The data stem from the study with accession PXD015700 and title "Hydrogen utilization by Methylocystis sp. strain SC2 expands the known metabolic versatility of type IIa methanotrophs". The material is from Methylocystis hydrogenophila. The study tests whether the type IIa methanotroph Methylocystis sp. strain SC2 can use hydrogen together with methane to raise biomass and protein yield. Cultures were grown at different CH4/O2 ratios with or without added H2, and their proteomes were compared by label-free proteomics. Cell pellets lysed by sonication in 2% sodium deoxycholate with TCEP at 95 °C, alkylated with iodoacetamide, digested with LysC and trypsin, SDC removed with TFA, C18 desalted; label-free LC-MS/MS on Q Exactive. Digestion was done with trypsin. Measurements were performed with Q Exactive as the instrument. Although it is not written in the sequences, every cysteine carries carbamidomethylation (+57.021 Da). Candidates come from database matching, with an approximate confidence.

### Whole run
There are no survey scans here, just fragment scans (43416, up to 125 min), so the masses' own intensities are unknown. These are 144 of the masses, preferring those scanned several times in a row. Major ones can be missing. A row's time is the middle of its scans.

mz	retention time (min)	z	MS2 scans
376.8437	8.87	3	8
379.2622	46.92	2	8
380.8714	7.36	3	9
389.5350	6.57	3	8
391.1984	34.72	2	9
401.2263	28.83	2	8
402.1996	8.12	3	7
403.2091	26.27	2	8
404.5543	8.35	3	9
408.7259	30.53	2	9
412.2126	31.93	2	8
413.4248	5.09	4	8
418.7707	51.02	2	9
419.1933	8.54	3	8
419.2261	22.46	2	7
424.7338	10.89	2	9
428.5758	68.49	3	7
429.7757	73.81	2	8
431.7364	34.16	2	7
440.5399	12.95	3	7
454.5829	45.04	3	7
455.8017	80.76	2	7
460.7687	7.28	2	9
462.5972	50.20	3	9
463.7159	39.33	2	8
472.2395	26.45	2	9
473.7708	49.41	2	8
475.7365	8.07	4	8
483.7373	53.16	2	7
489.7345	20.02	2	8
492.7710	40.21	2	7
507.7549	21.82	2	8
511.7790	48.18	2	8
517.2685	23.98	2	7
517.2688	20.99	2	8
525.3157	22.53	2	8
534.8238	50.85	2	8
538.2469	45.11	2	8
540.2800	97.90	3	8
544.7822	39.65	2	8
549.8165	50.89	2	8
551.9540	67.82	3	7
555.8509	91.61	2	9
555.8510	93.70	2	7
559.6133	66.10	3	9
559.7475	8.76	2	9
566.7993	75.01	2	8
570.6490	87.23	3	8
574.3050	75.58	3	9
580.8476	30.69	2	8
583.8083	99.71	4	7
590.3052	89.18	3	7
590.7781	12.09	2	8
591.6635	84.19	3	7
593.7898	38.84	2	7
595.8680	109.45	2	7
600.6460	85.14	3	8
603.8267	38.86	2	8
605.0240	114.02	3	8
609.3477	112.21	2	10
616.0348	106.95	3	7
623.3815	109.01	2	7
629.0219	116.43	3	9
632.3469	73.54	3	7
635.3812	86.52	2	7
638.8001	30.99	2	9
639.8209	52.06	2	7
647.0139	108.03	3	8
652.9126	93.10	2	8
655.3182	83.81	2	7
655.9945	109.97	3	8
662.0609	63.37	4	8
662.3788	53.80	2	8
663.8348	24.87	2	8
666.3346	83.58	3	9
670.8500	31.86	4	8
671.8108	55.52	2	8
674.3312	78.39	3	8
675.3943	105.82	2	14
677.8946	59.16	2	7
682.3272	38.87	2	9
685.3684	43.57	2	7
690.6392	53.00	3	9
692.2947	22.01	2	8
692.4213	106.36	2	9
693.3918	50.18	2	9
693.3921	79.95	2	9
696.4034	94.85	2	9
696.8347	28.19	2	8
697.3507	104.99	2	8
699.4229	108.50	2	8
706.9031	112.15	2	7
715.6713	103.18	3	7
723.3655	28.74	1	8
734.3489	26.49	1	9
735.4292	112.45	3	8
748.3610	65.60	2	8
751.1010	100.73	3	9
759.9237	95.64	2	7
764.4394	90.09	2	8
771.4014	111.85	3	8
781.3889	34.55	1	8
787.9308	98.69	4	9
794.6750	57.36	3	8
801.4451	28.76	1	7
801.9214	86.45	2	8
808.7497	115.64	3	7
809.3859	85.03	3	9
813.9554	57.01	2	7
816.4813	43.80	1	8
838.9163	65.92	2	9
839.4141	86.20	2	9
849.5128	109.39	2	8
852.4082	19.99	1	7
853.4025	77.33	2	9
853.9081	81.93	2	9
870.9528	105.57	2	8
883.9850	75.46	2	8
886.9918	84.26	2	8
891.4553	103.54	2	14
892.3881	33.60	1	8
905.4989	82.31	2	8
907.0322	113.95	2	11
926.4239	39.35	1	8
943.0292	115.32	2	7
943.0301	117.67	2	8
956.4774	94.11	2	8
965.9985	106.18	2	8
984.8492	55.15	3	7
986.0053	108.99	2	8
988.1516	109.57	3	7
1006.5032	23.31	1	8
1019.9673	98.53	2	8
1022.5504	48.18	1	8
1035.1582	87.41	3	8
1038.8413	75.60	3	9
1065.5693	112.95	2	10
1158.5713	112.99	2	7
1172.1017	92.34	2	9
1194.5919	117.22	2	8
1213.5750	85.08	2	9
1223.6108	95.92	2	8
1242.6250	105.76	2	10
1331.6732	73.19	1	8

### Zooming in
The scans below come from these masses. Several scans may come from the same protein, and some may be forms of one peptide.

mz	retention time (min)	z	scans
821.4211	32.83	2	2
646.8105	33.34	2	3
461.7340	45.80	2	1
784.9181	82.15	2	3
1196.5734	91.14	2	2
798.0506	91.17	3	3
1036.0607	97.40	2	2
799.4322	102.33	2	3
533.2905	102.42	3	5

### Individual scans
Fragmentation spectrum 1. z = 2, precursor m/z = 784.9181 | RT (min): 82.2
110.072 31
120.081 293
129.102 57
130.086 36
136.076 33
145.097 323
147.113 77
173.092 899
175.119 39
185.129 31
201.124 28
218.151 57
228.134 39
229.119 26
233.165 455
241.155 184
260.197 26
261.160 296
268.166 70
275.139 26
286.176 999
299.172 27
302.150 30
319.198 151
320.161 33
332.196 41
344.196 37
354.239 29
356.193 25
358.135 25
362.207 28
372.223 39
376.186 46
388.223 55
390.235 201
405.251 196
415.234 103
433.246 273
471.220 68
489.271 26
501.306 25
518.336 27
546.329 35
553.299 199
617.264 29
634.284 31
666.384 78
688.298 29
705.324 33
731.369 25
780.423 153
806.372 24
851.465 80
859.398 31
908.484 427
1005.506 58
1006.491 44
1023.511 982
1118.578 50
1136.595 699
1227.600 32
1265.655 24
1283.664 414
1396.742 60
Assigned peaks: 147.11 (y1); 218.15 (y2); 319.20 (y3); 390.24 (y4); 553.30 (y5); 666.38 (y6); 780.42 (y7); 851.47 (y8); 908.48 (y9); 1023.51 (y10); 1136.60 (y11); 1283.66 (y12); 1396.74 (y13); 173.09 (b2); 286.18 (b3); 433.25 (b4); 546.33 (b5); 129.10 (y1-H2O); 130.09 (y1-NH3); 201.12 (y2-NH3); 372.22 (y4-H2O); 1005.51 (y10-H2O); 1006.49 (y10-NH3); 1118.58 (y11-H2O); 1265.66 (y12-H2O); 268.17 (b3-H2O); 415.23 (b4-H2O); 145.10 (a2); 405.25 (a4); 518.34 (a5); 185.13 (int AL); 228.13 (int NL); 229.12 (int ID); 233.17 (int LF-CO); 261.16 (int LF); 299.17 (int ANL); 332.20 (int ALF); 356.19 (int GANL); 358.14 (int DGAN); 376.19 (int FID); 489.27 (int LFID); 120.08 (imm. F); 136.08 (imm. Y)
What it could be:
  TALFIDGANLYATAK | 99%
From: NYN domain-containing protein (EHO51_11545, A0A3G8M7P4, Methylocystis rosea)

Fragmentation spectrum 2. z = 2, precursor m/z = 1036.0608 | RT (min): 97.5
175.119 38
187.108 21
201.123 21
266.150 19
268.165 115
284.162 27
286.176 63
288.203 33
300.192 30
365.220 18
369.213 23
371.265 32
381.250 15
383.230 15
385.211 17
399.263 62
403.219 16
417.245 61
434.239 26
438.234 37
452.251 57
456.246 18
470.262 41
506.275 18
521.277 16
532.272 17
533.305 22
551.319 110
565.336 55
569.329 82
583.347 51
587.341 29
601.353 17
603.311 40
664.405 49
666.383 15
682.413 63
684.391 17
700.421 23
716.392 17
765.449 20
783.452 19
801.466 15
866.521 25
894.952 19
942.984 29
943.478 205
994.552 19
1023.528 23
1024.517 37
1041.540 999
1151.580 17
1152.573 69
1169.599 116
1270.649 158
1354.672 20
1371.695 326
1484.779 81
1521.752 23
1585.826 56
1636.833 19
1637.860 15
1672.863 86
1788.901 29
Assigned peaks: 175.12 (y1); 288.20 (y2); 417.25 (y3); 532.27 (y4); 603.31 (y5); 716.39 (y6); 1041.54 (y9); 521.28 (y9++); 1169.60 (y10); 1270.65 (y11); 1371.70 (y12); 1484.78 (y13); 1585.83 (y14); 1672.86 (y15); 187.11 (b2); 286.18 (b3); 399.26 (b4); 587.34 (b6); 700.42 (b7); 801.47 (b8); 1023.53 (y9-H2O); 1024.52 (y9-NH3); 1151.58 (y10-H2O); 1152.57 (y10-NH3); 1354.67 (y12-NH3); 268.17 (b3-H2O); 381.25 (b4-H2O); 569.33 (b6-H2O); 682.41 (b7-H2O); 1637.86 (b16-NH3); 371.27 (a4); 201.12 (int IS); 300.19 (int SVI); 403.22 (int STIT)
What it could be:
  VSVISTITTQPPMIADELR | 99%
From: NYN domain-containing protein (EHO51_11545, A0A3G8M7P4, Methylocystis rosea)

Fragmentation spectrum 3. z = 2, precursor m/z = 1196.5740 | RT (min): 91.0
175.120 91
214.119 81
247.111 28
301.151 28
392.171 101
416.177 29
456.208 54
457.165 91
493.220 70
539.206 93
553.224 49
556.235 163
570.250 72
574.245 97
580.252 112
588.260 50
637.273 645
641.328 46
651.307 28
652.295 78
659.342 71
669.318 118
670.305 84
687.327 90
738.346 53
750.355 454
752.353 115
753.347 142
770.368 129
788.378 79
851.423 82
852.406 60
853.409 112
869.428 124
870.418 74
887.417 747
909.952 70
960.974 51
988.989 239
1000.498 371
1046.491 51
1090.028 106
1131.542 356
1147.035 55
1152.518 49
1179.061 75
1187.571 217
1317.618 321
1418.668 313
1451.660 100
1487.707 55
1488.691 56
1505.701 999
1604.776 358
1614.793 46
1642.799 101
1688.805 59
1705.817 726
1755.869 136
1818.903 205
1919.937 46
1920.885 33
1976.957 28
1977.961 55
Assigned peaks: 175.12 (y1); 392.17 (y3); 493.22 (y4); 580.25 (y5); 637.27 (y6); 750.36 (y7); 887.42 (y8); 1000.50 (y9); 1131.54 (y10); 1317.62 (y11); 1418.67 (y12); 753.35 (y13++); 1604.78 (y14); 1705.82 (y15); 853.41 (y15++); 1818.90 (y16); 909.95 (y16++); 1919.94 (y17); 1976.96 (y18); 988.99 (y18++); 1046.49 (y19++); 1090.03 (y20++); 1147.04 (y21++); 214.12 (b2); 301.15 (b3); 416.18 (b4); 574.25 (b6); 687.33 (b7); 788.38 (b8); 1642.80 (b15); 1755.87 (b16); 1688.81 (y15-NH3); 556.24 (b6-H2O); 669.32 (b7-H2O); 670.31 (b7-NH3); 770.37 (b8-H2O); 869.43 (b9-H2O); 870.42 (b9-NH3); 1487.71 (b14-H2O); 1488.69 (b14-NH3); 1614.79 (a15); 1187.57 (precursor-H2O++); 1977.96 (y18 iso1)
What it could be:
  VNSDGTITVSTWMLHLGSTGCR | 99%
From: Metallo-mystery pair system four-Cys motif protein (F7D13_10780, A0ABX6EIG4, Methylocystis rosea)

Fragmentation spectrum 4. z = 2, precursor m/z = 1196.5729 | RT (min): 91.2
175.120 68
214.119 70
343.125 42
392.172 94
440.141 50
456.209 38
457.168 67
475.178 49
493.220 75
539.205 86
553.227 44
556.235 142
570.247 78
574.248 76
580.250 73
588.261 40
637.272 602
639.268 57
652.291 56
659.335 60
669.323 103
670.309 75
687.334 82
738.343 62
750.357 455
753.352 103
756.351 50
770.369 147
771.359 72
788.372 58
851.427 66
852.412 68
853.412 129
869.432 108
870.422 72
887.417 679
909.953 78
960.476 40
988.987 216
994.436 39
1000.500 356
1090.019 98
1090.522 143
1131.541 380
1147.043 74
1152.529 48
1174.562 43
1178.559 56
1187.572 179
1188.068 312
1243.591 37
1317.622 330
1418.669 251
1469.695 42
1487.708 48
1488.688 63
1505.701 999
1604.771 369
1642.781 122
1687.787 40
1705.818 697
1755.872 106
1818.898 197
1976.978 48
The same precursor as scan 3 and at about the same time. Recurring here: scan 3's y15, y15++, y16, y16++, y18, y18++, y20++ and y21++.
Assigned peaks: 175.12 (y1); 392.17 (y3); 493.22 (y4); 580.25 (y5); 637.27 (y6); 750.36 (y7); 887.42 (y8); 1000.50 (y9); 1131.54 (y10); 1317.62 (y11); 1418.67 (y12); 753.35 (y13++); 1604.77 (y14); 1705.82 (y15); 853.41 (y15++); 1818.90 (y16); 909.95 (y16++); 960.48 (y17++); 1976.98 (y18); 988.99 (y18++); 1090.02 (y20++); 1147.04 (y21++); 214.12 (b2); 574.25 (b6); 687.33 (b7); 788.37 (b8); 1642.78 (b15); 1755.87 (b16); 556.24 (b6-H2O); 669.32 (b7-H2O); 670.31 (b7-NH3); 770.37 (b8-H2O); 771.36 (b8-NH3); 869.43 (b9-H2O); 870.42 (b9-NH3); 1243.59 (b12-H2O); 1487.71 (b14-H2O); 659.34 (a7); 1187.57 (precursor-H2O++); 1188.07 (precursor-NH3++); 1090.52 (y20++ iso1)
What it could be:
  VNSDGTITVSTWMLHLGSTGCR | 99%
From: Metallo-mystery pair system four-Cys motif protein (F7D13_10780, A0ABX6EIG4, Methylocystis rosea)

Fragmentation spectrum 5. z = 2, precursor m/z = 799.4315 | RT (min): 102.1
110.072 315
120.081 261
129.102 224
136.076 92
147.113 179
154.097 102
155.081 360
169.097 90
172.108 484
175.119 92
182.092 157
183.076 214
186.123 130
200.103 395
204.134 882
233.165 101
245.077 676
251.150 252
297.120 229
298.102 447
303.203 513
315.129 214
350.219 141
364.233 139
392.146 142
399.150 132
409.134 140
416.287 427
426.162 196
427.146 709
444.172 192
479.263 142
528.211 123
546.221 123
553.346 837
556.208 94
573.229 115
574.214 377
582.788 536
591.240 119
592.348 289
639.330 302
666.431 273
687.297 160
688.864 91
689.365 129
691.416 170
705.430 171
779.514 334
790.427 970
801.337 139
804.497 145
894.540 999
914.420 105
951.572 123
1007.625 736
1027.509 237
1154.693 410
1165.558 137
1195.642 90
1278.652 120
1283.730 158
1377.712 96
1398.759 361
Assigned peaks: 147.11 (y1); 204.13 (y2); 303.20 (y3); 416.29 (y4); 553.35 (y5); 666.43 (y6); 779.51 (y7); 894.54 (y8); 1007.63 (y9); 1154.69 (y10); 1283.73 (y11); 1398.76 (y12); 200.10 (b2); 315.13 (b3); 444.17 (b4); 591.24 (b5); 129.10 (y1-H2O); 186.12 (y2-H2O); 182.09 (b2-H2O); 183.08 (b2-NH3); 297.12 (b3-H2O); 298.10 (b3-NH3); 426.16 (b4-H2O); 427.15 (b4-NH3); 573.23 (b5-H2O); 574.21 (b5-NH3); 687.30 (b6-NH3); 801.34 (b7-H2O); 914.42 (b8-H2O); 1027.51 (b9-H2O); 1165.56 (b10-NH3); 582.79 (b10-H2O++); 639.33 (b11-H2O++); 1377.71 (b12-NH3); 688.86 (b12-H2O++); 172.11 (a2); 790.43 (precursor-H2O++); 245.08 (int DE); 251.15 (int IH); 350.22 (int HLV); 364.23 (int LIH); 392.15 (int DEF); 479.26 (int DLIH); 110.07 (imm. H); 120.08 (imm. F); 689.37 (b12-H2O++ iso1)
What it could be:
  QADEFIDLIHLVGK | 99%
From: NYN domain-containing protein (EHO51_11545, A0A3G8M7P4, Methylocystis rosea)

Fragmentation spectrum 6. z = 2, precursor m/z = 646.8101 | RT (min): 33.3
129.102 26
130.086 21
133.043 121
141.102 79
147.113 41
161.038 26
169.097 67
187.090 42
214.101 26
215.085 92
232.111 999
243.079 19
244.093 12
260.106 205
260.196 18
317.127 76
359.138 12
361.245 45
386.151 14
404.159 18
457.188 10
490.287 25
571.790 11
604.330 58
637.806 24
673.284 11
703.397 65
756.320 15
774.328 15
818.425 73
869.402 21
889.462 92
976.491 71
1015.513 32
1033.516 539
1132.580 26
Assigned peaks: 147.11 (y1); 260.20 (y2); 361.25 (y3); 703.40 (y6); 818.43 (y7); 889.46 (y8); 976.49 (y9); 1033.52 (y10); 1132.58 (y11); 260.11 (b2); 317.13 (b3); 404.16 (b4); 129.10 (y1-H2O); 130.09 (y1-NH3); 1015.51 (y10-H2O); 386.15 (b4-H2O); 457.19 (b5-H2O); 133.04 (a1); 232.11 (a2); 637.81 (precursor-H2O++)
What it could be:
  CVGSADINDTIK | 99%
From: a variant or close relative of Metallo-mystery pair system four-Cys motif protein (F7D13_10780, A0ABX6EIG4, Methylocystis rosea)

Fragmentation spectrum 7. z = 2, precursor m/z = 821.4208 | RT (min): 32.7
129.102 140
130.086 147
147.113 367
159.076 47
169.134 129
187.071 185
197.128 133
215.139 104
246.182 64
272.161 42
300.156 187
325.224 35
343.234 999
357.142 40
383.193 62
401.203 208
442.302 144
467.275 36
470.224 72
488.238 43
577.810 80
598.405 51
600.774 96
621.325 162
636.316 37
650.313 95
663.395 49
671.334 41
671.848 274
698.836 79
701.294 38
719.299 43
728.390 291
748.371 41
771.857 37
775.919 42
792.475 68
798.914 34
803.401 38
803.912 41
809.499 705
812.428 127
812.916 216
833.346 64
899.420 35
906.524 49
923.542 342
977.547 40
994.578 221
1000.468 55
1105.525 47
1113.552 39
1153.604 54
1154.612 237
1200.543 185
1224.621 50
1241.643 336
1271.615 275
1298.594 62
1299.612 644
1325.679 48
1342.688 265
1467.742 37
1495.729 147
Assigned peaks: 147.11 (y1); 246.18 (y2); 343.23 (y3); 442.30 (y4); 598.41 (y5); 809.50 (y7); 923.54 (y8); 994.58 (y9); 1154.61 (y10); 577.81 (y10++); 1241.64 (y11); 621.33 (y11++); 1342.69 (y12); 671.85 (y12++); 728.39 (y13++); 187.07 (b2); 300.16 (b3); 401.20 (b4); 488.24 (b5); 719.30 (b7); 833.35 (b8); 1200.54 (b11); 600.77 (b11++); 1299.61 (b12); 650.31 (b12++); 698.84 (b13++); 1495.73 (b14); 748.37 (b14++); 129.10 (y1-H2O); 130.09 (y1-NH3); 325.22 (y3-H2O); 792.48 (y7-NH3); 906.52 (y8-NH3); 977.55 (y9-NH3); 1224.62 (y11-NH3); 383.19 (b4-H2O); 470.22 (b5-H2O); 701.29 (b7-H2O); 159.08 (a2); 272.16 (a3); 1271.62 (a12); 1467.74 (a14); 812.92 (precursor-NH3++); 169.13 (int VP-CO); 197.13 (int VP); 215.14 (int IT); 467.28 (int PNRV); 663.40 (int PNRVPV)
What it could be:
  GEITSCANPNRVPVK | 99%
From: Metallo-mystery pair system four-Cys motif protein (F7D13_10780, A0ABX6EIG4, Methylocystis rosea)

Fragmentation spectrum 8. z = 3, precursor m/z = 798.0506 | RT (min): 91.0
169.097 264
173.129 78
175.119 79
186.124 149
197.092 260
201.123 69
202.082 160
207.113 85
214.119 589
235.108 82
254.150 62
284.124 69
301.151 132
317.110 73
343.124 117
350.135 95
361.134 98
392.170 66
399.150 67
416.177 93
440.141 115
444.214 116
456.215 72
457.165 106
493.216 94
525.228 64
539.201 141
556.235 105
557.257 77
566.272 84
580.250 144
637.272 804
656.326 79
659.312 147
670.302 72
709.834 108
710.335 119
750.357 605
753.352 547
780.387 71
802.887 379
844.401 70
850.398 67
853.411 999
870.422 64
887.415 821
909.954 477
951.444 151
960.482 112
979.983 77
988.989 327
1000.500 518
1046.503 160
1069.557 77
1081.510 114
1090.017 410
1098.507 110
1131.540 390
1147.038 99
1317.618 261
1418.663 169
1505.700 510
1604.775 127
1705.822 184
The same neutral mass as scan 4, at another charge and at about the same time. The peaks in common include scan 4's y14, y15, y15++, y16++, y17++, y18++, y20++ and y21++.
Assigned peaks: 175.12 (y1); 392.17 (y3); 493.22 (y4); 580.25 (y5); 637.27 (y6); 750.36 (y7); 887.42 (y8); 444.21 (y8++); 1000.50 (y9); 1131.54 (y10); 566.27 (y10++); 1317.62 (y11); 659.31 (y11++); 1418.66 (y12); 709.83 (y12++); 1505.70 (y13); 753.35 (y13++); 1604.78 (y14); 802.89 (y14++); 1705.82 (y15); 853.41 (y15++); 909.95 (y16++); 960.48 (y17++); 988.99 (y18++); 1046.50 (y19++); 1090.02 (y20++); 1147.04 (y21++); 214.12 (b2); 301.15 (b3); 416.18 (b4); 844.40 (y15-H2O++); 979.98 (y18-H2O++); 1081.51 (y20-NH3++); 197.09 (b2-NH3); 284.12 (b3-NH3); 399.15 (b4-NH3); 556.24 (b6-H2O); 670.30 (b7-NH3); 870.42 (b9-NH3); 186.12 (a2); 173.13 (int TV-CO); 201.12 (int TV); 202.08 (int NS); 317.11 (int NSD); 361.13 (int SDGT); 710.34 (y12++ iso1)
What it could be:
  VNSDGTITVSTWMLHLGSTGCR | 99%
From: Metallo-mystery pair system four-Cys motif protein (F7D13_10780, A0ABX6EIG4, Methylocystis rosea)
Looks chimeric with: YADFFTAIDGDTMK [z=2] - 235.11 (b2); 350.14 (b3); 850.40 (y8); 951.44 (y9); 1098.51 (y10)

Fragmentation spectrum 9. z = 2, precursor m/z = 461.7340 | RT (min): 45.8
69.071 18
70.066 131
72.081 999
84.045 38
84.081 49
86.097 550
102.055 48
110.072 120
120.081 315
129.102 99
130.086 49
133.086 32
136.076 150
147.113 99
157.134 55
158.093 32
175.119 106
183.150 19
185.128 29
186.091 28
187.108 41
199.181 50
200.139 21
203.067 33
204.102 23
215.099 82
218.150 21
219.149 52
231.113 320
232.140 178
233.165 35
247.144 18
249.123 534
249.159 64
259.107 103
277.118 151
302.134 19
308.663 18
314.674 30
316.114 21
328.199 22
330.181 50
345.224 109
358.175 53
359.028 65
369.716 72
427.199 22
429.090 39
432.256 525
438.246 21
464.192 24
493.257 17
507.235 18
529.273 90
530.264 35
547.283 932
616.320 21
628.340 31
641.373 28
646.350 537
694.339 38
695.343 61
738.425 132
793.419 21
Assigned peaks: 175.12 (y1); 232.14 (y2); 345.22 (y3); 432.26 (y4); 547.28 (y5); 646.35 (y6); 793.42 (y7); 277.12 (b2); 158.09 (y1-NH3); 328.20 (y3-NH3); 529.27 (y5-H2O); 628.34 (y6-H2O); 314.67 (y6-H2O++); 259.11 (b2-H2O); 358.18 (b3-H2O); 102.06 (a1); 249.12 (a2); 203.07 (int DS); 219.15 (int FV-CO); 247.14 (int FV); 302.13 (int VDS); 72.08 (imm. V); 84.05 (imm. E-H2O); 86.10 (imm. L/I); 120.08 (imm. F)
What it could be:
  EFVDSLGR | 99%
From: NYN domain-containing protein (EHO51_11545, A0A3G8M7P4, Methylocystis rosea)

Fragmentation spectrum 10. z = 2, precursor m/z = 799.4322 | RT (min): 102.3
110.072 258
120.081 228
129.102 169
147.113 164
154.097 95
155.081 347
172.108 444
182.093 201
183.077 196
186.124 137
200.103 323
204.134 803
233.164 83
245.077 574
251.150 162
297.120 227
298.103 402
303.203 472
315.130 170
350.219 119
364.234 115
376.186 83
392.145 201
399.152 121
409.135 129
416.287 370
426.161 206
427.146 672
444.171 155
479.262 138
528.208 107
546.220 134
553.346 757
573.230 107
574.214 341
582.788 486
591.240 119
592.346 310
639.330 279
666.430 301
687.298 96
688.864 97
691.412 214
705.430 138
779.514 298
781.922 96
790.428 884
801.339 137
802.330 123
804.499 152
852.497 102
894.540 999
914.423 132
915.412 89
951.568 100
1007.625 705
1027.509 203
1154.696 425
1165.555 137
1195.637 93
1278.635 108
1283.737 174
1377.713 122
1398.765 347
The same precursor as scan 5 and at about the same time. Recurring here: that scan's y5, y6, y7, y8, y9, y10, y11 and y12.
Assigned peaks: 147.11 (y1); 204.13 (y2); 303.20 (y3); 416.29 (y4); 553.35 (y5); 666.43 (y6); 779.51 (y7); 894.54 (y8); 1007.63 (y9); 1154.70 (y10); 1283.74 (y11); 1398.77 (y12); 200.10 (b2); 315.13 (b3); 444.17 (b4); 591.24 (b5); 129.10 (y1-H2O); 186.12 (y2-H2O); 182.09 (b2-H2O); 183.08 (b2-NH3); 297.12 (b3-H2O); 298.10 (b3-NH3); 426.16 (b4-H2O); 427.15 (b4-NH3); 573.23 (b5-H2O); 574.21 (b5-NH3); 687.30 (b6-NH3); 801.34 (b7-H2O); 802.33 (b7-NH3); 914.42 (b8-H2O); 915.41 (b8-NH3); 1027.51 (b9-H2O); 1165.56 (b10-NH3); 582.79 (b10-H2O++); 1278.64 (b11-NH3); 639.33 (b11-H2O++); 1377.71 (b12-NH3); 688.86 (b12-H2O++); 172.11 (a2); 790.43 (precursor-H2O++); 245.08 (int DE); 251.15 (int IH); 350.22 (int HLV); 364.23 (int LIH); 376.19 (int FID); 392.15 (int DEF); 479.26 (int DLIH); 110.07 (imm. H); 120.08 (imm. F)
What it could be:
  QADEFIDLIHLVGK | 99%
From: NYN domain-containing protein (EHO51_11545, A0A3G8M7P4, Methylocystis rosea)

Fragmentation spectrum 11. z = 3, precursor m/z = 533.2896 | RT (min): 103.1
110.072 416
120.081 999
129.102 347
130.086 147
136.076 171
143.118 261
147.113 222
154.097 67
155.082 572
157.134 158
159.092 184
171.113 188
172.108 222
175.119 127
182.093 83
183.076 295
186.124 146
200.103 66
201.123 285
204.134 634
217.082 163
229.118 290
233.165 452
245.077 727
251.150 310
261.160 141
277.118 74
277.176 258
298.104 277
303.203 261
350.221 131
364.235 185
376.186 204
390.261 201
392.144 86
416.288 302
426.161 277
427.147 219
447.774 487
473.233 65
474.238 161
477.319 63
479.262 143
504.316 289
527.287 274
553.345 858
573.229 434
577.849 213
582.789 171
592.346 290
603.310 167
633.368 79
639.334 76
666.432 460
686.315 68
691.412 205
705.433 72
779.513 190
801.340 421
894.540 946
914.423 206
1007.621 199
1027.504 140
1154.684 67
Same neutral mass as scan 5, at another charge. Recurring here: scan 5's y3, y4, y5, y6, y7, y8, y9 and y10.
Assigned peaks: 147.11 (y1); 204.13 (y2); 303.20 (y3); 416.29 (y4); 553.35 (y5); 277.18 (y5++); 666.43 (y6); 779.51 (y7); 390.26 (y7++); 894.54 (y8); 447.77 (y8++); 1007.62 (y9); 504.32 (y9++); 1154.68 (y10); 577.85 (y10++); 200.10 (b2); 129.10 (y1-H2O); 130.09 (y1-NH3); 186.12 (y2-H2O); 633.37 (y11-H2O++); 182.09 (b2-H2O); 183.08 (b2-NH3); 298.10 (b3-NH3); 426.16 (b4-H2O); 427.15 (b4-NH3); 573.23 (b5-H2O); 686.32 (b6-H2O); 801.34 (b7-H2O); 914.42 (b8-H2O); 1027.50 (b9-H2O); 582.79 (b10-H2O++); 639.33 (b11-H2O++); 172.11 (a2); 527.29 (precursor-H2O+++); 201.12 (int ID-CO); 217.08 (int DE-CO); 229.12 (int ID); 233.17 (int FI-CO); 245.08 (int DE); 251.15 (int IH); 261.16 (int FI); 277.12 (int EF); 350.22 (int HLV); 364.24 (int LIH); 376.19 (int FID); 392.14 (int DEF); 477.32 (int LIHL); 479.26 (int DLIH); 110.07 (imm. H); 120.08 (imm. F)
What it could be:
  QADEFIDLIHLVGK | 99%
From: NYN domain-containing protein (EHO51_11545, A0A3G8M7P4, Methylocystis rosea)

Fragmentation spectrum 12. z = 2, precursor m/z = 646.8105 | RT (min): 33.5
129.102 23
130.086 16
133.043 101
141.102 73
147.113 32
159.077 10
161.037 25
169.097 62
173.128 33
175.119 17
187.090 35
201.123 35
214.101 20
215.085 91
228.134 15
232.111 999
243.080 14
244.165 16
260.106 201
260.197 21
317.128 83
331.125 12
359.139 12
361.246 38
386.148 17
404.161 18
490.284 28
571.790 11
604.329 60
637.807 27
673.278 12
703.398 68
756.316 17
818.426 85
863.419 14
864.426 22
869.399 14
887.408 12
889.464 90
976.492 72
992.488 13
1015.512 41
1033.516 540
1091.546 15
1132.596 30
The same precursor as scan 6 and at about the same time. The peaks in common include scan 6's y1, y2, y3, y6, y7, y8, y9 and y10.
Assigned peaks: 147.11 (y1); 260.20 (y2); 361.25 (y3); 703.40 (y6); 818.43 (y7); 889.46 (y8); 976.49 (y9); 1033.52 (y10); 260.11 (b2); 317.13 (b3); 404.16 (b4); 129.10 (y1-H2O); 130.09 (y1-NH3); 1015.51 (y10-H2O); 386.15 (b4-H2O); 133.04 (a1); 232.11 (a2); 637.81 (precursor-H2O++); 159.08 (int SA); 228.13 (int IN); 331.13 (int NDT)
What it could be:
  CVGSADINDTIK | 99%
From: a variant or close relative of Metallo-mystery pair system four-Cys motif protein (F7D13_10780, A0ABX6EIG4, Methylocystis rosea)

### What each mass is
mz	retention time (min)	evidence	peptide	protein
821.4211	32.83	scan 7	GEITSCANPNRVPVK	Metallo-mystery pair system four-Cys motif protein (A0ABX6EIG4)
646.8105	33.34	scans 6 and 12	CVGSADINDTIK	a variant or close relative of Metallo-mystery pair system four-Cys motif protein (A0ABX6EIG4)
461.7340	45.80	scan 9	EFVDSLGR	NYN domain-containing protein (A0A3G8M7P4)
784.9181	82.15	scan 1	TALFIDGANLYATAK	NYN domain-containing protein (A0A3G8M7P4)
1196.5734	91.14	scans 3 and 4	VNSDGTITVSTWMLHLGSTGCR	Metallo-mystery pair system four-Cys motif protein (A0ABX6EIG4)
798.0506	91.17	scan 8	VNSDGTITVSTWMLHLGSTGCR	Metallo-mystery pair system four-Cys motif protein (A0ABX6EIG4)
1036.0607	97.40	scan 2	VSVISTITTQPPMIADELR	NYN domain-containing protein (A0A3G8M7P4)
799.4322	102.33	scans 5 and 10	QADEFIDLIHLVGK	NYN domain-containing protein (A0A3G8M7P4)
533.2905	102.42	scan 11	QADEFIDLIHLVGK	NYN domain-containing protein (A0A3G8M7P4)

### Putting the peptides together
- Scans 1, 2, 5, 9, 10 and 11: 4 peptides of NYN domain-containing protein (EHO51_11545, A0A3G8M7P4, Methylocystis rosea). These scans cover residues 7-21, 81-88, 136-154 and 156-169 of its 203 residues.
- Scans 3, 4, 6, 7, 8 and 12: 3 peptides of Metallo-mystery pair system four-Cys motif protein (F7D13_10780, A0ABX6EIG4, Methylocystis rosea) or of its close relatives.